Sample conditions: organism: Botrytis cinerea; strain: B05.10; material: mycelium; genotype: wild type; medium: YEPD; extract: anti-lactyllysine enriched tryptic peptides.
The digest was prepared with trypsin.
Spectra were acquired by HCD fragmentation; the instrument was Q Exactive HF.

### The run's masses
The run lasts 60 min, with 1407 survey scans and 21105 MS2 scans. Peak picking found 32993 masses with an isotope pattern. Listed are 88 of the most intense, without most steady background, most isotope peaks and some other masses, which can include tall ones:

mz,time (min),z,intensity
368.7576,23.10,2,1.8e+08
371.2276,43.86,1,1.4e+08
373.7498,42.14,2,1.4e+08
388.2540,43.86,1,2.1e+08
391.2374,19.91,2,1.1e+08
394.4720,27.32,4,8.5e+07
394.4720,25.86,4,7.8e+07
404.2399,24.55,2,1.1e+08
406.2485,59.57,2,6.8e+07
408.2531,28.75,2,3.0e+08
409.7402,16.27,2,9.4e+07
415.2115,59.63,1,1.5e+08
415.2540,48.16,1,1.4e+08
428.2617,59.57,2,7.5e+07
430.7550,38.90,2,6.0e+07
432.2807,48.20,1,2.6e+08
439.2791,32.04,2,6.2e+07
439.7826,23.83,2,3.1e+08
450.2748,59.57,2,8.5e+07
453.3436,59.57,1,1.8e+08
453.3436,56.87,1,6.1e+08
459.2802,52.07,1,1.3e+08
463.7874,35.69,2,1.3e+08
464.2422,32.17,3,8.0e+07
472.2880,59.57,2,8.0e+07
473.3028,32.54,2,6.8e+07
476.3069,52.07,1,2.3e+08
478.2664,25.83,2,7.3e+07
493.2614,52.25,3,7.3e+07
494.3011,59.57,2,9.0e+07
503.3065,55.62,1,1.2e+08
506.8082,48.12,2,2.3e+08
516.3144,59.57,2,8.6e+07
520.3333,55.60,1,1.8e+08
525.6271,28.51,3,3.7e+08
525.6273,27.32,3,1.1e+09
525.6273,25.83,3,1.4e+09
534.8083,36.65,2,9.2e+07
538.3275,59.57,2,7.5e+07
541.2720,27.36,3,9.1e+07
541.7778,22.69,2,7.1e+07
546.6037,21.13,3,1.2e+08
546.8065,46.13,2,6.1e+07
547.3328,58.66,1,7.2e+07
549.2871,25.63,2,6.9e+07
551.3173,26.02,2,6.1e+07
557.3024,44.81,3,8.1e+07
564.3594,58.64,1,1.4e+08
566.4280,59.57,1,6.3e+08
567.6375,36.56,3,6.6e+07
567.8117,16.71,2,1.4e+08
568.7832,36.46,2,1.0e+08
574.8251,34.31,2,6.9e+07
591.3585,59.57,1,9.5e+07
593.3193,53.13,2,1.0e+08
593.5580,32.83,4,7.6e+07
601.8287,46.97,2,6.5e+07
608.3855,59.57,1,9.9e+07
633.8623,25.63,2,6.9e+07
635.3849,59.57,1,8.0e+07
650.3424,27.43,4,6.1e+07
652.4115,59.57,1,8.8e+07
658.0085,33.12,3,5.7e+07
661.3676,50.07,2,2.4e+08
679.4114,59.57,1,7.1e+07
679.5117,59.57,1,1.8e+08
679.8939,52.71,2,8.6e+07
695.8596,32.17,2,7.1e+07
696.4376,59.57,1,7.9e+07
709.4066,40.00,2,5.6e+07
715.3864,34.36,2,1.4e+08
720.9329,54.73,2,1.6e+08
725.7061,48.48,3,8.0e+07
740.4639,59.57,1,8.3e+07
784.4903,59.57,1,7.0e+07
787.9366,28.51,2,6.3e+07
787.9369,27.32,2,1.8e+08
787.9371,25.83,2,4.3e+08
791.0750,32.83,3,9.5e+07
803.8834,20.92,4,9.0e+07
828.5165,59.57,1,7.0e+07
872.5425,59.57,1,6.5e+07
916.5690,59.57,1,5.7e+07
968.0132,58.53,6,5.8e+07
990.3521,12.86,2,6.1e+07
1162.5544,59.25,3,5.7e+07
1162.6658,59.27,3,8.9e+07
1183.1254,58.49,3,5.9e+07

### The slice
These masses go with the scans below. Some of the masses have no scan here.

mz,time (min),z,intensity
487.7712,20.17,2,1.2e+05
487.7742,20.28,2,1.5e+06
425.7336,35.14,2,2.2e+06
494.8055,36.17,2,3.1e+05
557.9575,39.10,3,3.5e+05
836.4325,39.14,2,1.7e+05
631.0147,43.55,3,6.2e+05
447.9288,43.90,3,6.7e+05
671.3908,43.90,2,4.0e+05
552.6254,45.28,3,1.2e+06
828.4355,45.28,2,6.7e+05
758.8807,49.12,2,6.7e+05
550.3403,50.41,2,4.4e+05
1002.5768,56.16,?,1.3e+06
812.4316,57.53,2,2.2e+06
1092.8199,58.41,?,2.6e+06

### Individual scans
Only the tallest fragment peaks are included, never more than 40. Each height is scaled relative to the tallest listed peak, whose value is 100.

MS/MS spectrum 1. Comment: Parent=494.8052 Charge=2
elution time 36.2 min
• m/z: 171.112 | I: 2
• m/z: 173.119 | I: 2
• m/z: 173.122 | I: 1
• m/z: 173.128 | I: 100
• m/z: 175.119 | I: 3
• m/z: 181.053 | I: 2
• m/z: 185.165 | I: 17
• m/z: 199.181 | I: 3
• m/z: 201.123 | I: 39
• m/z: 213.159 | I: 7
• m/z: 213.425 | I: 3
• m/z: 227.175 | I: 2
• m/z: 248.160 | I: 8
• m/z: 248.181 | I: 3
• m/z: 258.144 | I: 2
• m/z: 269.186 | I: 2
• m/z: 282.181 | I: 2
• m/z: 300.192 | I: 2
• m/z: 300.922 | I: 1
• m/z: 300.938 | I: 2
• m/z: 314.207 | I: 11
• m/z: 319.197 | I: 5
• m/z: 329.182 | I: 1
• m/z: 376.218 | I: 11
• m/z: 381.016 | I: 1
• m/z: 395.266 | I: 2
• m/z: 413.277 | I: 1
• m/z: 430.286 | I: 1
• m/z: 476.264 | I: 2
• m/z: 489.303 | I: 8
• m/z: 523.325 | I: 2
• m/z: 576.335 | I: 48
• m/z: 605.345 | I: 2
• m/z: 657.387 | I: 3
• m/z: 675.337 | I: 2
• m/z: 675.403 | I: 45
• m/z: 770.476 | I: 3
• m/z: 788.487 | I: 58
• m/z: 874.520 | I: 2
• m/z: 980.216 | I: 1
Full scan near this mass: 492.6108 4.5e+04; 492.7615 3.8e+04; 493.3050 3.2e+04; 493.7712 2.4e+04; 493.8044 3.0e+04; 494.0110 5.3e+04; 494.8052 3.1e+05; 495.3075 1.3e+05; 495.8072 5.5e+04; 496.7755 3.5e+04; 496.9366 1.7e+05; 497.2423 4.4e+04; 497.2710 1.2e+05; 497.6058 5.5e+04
Best candidate: SIIVSIGATK, probability 0.98
Assignments: internal IG 171.112, a2 173.128, internal IV-28 185.165, internal II-28 199.181, b2 201.123, internal IV 213.159, internal II 227.175, y2 248.160, internal SIG 258.144, internal IVS-18 282.181, internal IVS 300.192, b3 314.207, y3 319.197, internal SIGA 329.182, y4 376.218, b4-18 395.266, b4 413.277, y5 489.303, y6 576.335, y7-18 657.387, y7 675.403, y8-18 770.476, y8 788.487

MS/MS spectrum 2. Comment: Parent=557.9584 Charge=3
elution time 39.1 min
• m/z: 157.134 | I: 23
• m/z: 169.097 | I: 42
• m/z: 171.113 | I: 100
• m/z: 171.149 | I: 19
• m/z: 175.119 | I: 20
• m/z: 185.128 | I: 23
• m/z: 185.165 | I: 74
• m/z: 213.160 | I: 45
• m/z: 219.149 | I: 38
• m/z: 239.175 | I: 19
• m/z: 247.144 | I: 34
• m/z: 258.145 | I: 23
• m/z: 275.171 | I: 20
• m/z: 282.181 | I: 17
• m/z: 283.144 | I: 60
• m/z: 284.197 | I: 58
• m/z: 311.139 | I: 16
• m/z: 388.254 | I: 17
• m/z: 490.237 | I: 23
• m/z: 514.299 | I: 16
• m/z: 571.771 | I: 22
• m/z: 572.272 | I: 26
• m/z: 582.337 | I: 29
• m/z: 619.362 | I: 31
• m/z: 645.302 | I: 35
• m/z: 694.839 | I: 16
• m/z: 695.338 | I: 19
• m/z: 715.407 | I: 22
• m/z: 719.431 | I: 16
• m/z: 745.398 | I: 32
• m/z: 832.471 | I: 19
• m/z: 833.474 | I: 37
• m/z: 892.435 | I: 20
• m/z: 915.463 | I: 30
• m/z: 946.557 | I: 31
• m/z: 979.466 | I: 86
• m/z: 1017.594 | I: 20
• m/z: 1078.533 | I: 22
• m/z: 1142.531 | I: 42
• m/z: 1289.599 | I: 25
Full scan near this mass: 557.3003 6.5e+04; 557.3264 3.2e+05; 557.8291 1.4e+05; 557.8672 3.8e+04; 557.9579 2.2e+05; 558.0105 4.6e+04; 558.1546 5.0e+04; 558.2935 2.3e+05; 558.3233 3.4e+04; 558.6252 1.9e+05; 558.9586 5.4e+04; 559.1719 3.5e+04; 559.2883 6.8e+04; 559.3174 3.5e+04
Best candidate: VAIVFYSM[+15.9949]YGHIQK, probability 0.99
Assignments: internal AI-28 157.134, b2 171.113, internal AI 185.128, internal IV-28 185.165, internal IV 213.160, internal VF-28 219.149, internal VF 247.144, y2-17 258.145, y2 275.171, internal FY-28 283.144, b3 284.197, internal FY 311.139, y3 388.254, y8(2+) 490.237, y9(2+) 571.771, y9(2+) isotope 572.272, y5 582.337, y10(2+) 645.302, y11(2+) 694.839, y11(2+) isotope 695.338, y6 745.398, y7 892.435, y8-64 915.463, y8 979.466, y9-64 1078.533, y9 1142.531, y10 1289.599

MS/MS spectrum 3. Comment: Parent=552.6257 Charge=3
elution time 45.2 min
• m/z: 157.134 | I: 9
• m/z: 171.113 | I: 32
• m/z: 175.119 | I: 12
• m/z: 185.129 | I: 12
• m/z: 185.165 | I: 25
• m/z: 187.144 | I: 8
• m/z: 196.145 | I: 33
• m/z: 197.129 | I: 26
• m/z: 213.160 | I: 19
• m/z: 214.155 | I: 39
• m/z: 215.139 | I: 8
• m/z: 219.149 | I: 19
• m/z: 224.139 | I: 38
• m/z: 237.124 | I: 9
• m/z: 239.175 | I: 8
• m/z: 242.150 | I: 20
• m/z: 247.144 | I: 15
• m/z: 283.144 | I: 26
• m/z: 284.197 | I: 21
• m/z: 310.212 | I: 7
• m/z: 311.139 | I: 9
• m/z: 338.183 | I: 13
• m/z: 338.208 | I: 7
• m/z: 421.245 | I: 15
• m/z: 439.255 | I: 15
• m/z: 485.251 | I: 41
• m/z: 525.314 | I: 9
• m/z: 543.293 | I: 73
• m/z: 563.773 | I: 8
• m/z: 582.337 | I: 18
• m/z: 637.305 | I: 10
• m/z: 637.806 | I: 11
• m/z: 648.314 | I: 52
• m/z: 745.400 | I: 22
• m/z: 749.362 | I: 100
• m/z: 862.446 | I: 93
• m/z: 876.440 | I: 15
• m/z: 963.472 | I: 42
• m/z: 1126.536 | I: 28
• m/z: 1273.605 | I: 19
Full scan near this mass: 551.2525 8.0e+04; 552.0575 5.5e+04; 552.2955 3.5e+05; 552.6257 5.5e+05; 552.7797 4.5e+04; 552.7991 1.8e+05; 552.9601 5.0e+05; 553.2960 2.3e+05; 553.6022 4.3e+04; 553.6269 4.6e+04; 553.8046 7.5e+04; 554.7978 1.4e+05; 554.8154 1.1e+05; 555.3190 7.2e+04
Against scan 2, this peptide measures about 16.00 Da lighter. Shared peaks include scan 2's b2, b3, y5 and y6. Shifted by that mass, divided by the ion's charge: that scan's y7 to 876.440, y8 to 963.472, y9 to 1126.536, y9(2+) to 563.773, y10 to 1273.605.
Best candidate: VAIVFYSMYGHIQK, probability 0.99
Assignments: b2 171.113, b3 284.197, y4 525.314, y9(2+) 563.773, y5 582.337, y10(2+) 637.305, y10(2+) isotope 637.806, y6 745.400, y7 876.440, y8 963.472, y9 1126.536, y10 1273.605

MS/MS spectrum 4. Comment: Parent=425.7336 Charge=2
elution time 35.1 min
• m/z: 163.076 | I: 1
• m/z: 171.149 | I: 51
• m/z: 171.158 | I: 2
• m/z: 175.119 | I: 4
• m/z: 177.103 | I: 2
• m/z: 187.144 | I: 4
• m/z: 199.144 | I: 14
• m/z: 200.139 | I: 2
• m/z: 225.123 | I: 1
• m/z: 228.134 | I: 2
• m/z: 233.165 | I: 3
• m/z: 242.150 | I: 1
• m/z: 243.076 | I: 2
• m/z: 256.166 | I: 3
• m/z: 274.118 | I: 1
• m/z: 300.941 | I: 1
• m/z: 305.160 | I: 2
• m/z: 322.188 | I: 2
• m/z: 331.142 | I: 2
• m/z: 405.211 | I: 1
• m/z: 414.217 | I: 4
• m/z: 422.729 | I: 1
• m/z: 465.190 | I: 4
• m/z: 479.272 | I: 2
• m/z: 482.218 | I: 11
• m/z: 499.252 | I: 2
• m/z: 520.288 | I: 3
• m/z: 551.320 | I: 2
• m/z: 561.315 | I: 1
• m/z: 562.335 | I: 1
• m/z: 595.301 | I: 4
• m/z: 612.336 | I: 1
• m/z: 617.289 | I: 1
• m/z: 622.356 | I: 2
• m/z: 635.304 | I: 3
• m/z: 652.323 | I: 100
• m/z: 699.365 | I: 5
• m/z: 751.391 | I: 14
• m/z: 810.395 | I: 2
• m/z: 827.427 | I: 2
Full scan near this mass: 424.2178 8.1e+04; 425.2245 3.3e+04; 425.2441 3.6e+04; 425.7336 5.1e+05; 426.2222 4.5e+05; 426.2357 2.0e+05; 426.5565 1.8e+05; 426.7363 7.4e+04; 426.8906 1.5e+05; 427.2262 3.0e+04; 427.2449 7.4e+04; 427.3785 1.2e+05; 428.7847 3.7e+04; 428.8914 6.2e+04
Best candidate: VVGIC[+57.0215]FR, probability 0.99
Assignments: a2 171.149, y1 175.119, b2 199.144, b3 256.166, y2-17 305.160, y2 322.188, internal GIC[+57.0215] 331.142, y3-17 465.190, y3 482.218, y4 595.301, y5 652.323, y6 751.391

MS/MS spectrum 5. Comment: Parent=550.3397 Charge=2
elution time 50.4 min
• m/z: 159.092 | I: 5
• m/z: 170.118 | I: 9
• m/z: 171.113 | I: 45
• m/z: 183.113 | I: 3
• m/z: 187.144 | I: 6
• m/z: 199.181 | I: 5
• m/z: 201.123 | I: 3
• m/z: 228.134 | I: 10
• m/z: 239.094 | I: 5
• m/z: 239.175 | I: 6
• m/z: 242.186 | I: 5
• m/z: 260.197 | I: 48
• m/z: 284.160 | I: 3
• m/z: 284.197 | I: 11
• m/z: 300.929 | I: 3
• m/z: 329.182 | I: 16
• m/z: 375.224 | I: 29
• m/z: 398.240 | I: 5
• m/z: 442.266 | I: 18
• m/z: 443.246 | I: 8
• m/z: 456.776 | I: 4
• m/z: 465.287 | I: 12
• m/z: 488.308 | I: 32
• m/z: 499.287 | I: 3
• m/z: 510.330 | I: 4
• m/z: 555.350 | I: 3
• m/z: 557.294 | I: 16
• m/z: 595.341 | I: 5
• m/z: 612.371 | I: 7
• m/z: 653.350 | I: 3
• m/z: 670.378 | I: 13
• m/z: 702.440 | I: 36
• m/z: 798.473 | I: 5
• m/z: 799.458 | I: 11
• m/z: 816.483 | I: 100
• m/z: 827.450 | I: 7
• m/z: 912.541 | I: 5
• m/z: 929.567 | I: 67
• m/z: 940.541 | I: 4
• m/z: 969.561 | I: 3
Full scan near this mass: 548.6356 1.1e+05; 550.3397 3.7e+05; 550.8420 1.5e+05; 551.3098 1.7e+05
Best candidate: GLLNK[+86.0368]IDIK, probability 0.90
Assignments: b2 171.113, internal LN 228.134, y2-18 242.186, y2 260.197, b3 284.197, internal NK[+86.0368] 329.182, y3 375.224, b4 398.240, internal LNK[+86.0368] 442.266, y7-17(2+) 456.776, y7(2+) 465.287, y4 488.308, internal LLNK[+86.0368] 555.350, internal NK[+86.0368]ID 557.294, b5-17 595.341, b5 612.371, y5 702.440, y6-18 798.473, y6-17 799.458, y6 816.483, y7-17 912.541, y7 929.567

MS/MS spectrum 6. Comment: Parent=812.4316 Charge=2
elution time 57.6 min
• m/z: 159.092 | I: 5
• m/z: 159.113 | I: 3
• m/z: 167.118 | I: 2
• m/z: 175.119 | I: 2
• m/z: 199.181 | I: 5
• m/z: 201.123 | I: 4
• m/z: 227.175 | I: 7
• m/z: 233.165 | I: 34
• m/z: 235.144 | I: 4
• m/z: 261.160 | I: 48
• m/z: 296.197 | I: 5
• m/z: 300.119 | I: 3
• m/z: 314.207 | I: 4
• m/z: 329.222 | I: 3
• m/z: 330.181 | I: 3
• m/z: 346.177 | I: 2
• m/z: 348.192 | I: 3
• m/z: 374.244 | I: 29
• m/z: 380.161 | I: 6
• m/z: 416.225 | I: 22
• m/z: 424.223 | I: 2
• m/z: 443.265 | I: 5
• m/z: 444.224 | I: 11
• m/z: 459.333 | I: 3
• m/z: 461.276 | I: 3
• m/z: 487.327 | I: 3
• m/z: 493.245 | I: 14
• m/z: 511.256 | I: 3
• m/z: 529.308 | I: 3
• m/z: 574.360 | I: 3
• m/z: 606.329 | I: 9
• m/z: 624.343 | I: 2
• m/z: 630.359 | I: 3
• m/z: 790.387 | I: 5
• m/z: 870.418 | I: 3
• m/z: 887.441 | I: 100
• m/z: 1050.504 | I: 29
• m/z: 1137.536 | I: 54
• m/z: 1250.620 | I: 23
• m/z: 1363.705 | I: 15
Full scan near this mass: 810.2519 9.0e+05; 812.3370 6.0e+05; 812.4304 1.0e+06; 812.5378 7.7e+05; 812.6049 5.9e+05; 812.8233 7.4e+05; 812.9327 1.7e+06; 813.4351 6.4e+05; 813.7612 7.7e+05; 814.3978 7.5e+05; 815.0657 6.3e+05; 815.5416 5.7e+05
Best candidate: FILLSYPC[+57.0215]TLPSGR, probability 0.99
Assignments: y1 175.119, internal IL-28 199.181, internal LS 201.123, internal IL 227.175, a2 233.165, b2 261.160, internal LLS-18 296.197, internal LLS 314.207, b3 374.244, y4 416.225, y8(2+) 444.224, a4 459.333, b4 487.327, y5 529.308, b5 574.360, y6 630.359, y7 790.387, y8-17 870.418, y8 887.441, y9 1050.504, y10 1137.536, y11 1250.620, y12 1363.705

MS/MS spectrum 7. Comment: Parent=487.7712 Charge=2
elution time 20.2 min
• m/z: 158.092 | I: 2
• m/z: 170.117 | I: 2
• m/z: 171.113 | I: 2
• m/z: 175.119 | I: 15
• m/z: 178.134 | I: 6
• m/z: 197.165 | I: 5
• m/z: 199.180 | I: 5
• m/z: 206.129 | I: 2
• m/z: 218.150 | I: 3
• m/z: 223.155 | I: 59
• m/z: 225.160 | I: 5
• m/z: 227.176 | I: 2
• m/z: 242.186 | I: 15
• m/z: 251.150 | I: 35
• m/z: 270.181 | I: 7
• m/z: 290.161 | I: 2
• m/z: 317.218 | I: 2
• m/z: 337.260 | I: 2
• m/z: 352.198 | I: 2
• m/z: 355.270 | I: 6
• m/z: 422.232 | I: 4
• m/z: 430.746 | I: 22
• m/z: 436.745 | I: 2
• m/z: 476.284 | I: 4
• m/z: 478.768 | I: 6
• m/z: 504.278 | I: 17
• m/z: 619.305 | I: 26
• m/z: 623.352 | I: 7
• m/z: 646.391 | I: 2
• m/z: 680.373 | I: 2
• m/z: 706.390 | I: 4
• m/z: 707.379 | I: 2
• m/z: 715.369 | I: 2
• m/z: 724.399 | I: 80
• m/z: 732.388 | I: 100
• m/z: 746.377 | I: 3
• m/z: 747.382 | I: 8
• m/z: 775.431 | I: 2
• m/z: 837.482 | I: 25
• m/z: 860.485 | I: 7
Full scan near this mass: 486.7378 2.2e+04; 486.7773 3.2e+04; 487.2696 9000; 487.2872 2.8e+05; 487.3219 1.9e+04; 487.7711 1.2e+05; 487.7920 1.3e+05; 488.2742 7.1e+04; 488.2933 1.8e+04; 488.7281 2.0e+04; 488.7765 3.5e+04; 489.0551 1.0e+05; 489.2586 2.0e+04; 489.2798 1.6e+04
Best candidate: HITFSK[+86.0368]R, probability 0.90
Assignments: y1-17 158.092, y1 175.119, a2 223.155, b2 251.150, b3 352.198, y3 476.284, prec-18(2+) 478.768, y4 623.352, y5-18 706.390, y5-17 707.379, y5 724.399, y6 837.482

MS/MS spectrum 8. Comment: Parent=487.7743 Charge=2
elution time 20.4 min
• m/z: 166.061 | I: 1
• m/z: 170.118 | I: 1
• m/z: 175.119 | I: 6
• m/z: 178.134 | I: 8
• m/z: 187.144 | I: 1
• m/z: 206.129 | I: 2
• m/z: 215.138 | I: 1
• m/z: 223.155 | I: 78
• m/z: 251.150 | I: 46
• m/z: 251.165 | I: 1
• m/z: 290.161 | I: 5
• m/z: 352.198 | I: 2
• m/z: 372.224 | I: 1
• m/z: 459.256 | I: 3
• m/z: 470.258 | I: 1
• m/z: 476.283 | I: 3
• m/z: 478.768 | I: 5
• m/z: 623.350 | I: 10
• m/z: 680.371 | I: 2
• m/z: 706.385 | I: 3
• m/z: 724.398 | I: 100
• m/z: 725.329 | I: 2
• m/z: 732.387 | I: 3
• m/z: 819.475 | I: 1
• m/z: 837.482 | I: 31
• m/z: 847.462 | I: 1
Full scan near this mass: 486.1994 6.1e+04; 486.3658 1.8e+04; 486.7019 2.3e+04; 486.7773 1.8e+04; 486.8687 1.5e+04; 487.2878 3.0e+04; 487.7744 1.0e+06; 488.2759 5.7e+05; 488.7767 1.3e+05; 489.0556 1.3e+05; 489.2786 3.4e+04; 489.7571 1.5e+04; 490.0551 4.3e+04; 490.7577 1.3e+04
Same precursor as scan 7 and at about the same time. The peaks in common include that scan's b2, b3, y1, y3, y4, y5 and y6.
Best candidate: HITFSK[+86.0368]R, probability 0.90
Assignments: y1 175.119, internal IT-28 187.144, internal IT 215.138, a2 223.155, b2 251.150, b3 352.198, y2-17 372.224, y3-17 459.256, y3 476.283, prec-18(2+) 478.768, y4 623.350, y5-18 706.385, y5 724.398, y6-18 819.475, y6 837.482

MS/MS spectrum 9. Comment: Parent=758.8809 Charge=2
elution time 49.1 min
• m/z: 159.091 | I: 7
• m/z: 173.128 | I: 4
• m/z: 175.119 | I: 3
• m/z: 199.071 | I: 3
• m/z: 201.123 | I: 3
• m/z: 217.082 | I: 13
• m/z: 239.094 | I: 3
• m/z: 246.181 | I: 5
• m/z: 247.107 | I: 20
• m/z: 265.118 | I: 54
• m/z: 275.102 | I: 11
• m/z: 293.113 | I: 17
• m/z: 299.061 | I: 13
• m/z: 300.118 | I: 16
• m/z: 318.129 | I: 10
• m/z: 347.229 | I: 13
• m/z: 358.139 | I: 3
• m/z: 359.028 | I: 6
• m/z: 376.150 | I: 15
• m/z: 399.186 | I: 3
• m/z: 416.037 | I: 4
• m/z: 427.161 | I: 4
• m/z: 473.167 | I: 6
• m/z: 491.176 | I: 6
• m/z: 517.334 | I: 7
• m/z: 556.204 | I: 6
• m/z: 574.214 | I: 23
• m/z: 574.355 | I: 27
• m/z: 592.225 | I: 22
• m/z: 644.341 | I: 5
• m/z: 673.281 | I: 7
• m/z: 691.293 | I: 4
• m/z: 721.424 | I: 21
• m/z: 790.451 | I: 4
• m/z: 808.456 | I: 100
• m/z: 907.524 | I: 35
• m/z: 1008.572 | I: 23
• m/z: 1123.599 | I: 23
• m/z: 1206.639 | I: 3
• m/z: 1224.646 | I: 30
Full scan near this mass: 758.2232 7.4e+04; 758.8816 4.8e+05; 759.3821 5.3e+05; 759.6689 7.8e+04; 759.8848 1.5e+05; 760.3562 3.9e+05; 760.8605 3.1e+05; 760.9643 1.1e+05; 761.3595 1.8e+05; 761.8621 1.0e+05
Best candidate: EYTDTVSFGGLTVK, probability 0.99
Assignments: internal TV-28 173.128, internal TD-18 199.071, internal TV 201.123, internal TD 217.082, y2 246.181, a2 265.118, b2-18 275.102, b2 293.113, internal TDT-18 300.118, internal TDT 318.129, y3 347.229, b3-18 376.150, b4-18 491.176, y5 517.334, y6 574.355, b5-18 592.225, b6-18 691.293, y7 721.424, y8-18 790.451, y8 808.456, y9 907.524, y10 1008.572, y11 1123.599, y12-18 1206.639, y12 1224.646

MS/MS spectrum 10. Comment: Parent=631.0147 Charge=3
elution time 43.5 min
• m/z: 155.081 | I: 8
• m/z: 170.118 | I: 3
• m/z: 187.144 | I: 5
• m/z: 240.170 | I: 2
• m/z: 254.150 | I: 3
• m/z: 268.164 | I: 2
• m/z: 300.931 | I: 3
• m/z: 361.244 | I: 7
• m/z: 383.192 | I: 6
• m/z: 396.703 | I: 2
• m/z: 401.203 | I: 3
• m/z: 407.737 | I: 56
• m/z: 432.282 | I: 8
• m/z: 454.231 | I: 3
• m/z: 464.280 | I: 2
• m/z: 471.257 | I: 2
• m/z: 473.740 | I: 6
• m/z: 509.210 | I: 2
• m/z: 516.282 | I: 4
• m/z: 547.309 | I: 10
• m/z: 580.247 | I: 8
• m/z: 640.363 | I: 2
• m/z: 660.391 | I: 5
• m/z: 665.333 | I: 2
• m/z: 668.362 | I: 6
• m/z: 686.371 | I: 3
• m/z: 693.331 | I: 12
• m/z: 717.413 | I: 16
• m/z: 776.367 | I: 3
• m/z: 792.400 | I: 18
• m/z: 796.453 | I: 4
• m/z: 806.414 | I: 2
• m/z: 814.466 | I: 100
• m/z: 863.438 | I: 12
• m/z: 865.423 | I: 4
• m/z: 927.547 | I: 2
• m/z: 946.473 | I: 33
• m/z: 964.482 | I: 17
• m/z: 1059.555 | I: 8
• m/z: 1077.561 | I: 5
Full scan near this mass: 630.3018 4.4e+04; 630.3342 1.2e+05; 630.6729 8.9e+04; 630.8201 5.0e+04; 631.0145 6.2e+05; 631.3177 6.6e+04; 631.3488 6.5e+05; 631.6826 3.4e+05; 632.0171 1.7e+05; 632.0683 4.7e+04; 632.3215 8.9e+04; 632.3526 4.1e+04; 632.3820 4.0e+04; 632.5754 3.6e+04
Best candidate: GNEAHALVATLPGIDAK[+86.0368]K, probability 0.90
Assignments: internal PG 155.081, internal LPG 268.164, y2 361.244, internal PGID 383.192, b8(2+) 396.703, internal DAK[+86.0368] 401.203, y7(2+) 407.737, y3 432.282, internal PGIDA 454.231, y8(2+) 464.280, b10-18(2+) 473.740, b5 509.210, y4 547.309, b6 580.247, y5 660.391, a7 665.333, internal PGIDAK[+86.0368] 668.362, b7 693.331, y6 717.413, b8 792.400, y7-18 796.453, y7 814.466, b9 863.438, y8 927.547, b10-18 946.473, b10 964.482, b11-18 1059.555, b11 1077.561

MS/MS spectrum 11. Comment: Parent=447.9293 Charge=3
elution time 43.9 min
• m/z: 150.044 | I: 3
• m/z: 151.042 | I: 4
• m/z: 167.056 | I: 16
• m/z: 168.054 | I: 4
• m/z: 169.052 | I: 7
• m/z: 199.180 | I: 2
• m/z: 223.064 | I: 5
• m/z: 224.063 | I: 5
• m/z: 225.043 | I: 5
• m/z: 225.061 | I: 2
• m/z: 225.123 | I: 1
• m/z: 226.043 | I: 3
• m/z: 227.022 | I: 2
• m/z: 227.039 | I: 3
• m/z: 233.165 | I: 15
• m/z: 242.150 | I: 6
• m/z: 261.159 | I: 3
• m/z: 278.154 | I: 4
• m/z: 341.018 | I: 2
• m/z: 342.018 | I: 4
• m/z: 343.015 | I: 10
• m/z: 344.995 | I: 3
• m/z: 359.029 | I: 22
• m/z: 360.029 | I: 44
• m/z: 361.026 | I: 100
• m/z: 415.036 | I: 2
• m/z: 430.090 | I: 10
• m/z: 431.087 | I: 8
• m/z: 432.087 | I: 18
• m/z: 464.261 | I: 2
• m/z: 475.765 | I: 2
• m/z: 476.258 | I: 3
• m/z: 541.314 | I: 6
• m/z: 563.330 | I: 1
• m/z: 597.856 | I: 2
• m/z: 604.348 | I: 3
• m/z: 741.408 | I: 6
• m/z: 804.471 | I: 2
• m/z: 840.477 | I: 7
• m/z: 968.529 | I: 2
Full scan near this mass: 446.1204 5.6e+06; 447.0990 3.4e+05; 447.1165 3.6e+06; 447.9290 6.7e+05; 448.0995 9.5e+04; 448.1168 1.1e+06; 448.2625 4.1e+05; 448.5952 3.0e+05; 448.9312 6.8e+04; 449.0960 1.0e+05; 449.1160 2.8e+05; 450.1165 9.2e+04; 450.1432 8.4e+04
Best candidate: FLLQVHNLVMK, probability 0.90
Assignments: a2 233.165, b2 261.159, y2 278.154, y8-17(2+) 476.258, y9(2+) 541.314, y10(2+) 597.856, y5 604.348, y6 741.408, y7 840.477, y8 968.529

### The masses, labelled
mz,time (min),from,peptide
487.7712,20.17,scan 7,HITFSK[+86.0368]R
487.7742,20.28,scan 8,HITFSK[+86.0368]R
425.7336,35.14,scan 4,VVGIC[+57.0215]FR
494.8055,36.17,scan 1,SIIVSIGATK
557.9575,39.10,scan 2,VAIVFYSM[+15.9949]YGHIQK
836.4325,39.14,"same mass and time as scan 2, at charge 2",VAIVFYSM[+15.9949]YGHIQK
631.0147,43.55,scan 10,GNEAHALVATLPGIDAK[+86.0368]K
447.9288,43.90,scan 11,FLLQVHNLVMK
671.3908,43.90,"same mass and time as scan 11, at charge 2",FLLQVHNLVMK
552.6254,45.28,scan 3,VAIVFYSMYGHIQK
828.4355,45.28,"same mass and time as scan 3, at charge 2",VAIVFYSMYGHIQK
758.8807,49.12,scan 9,EYTDTVSFGGLTVK
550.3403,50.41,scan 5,GLLNK[+86.0368]IDIK
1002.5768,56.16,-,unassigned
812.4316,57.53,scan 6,FILLSYPC[+57.0215]TLPSGR
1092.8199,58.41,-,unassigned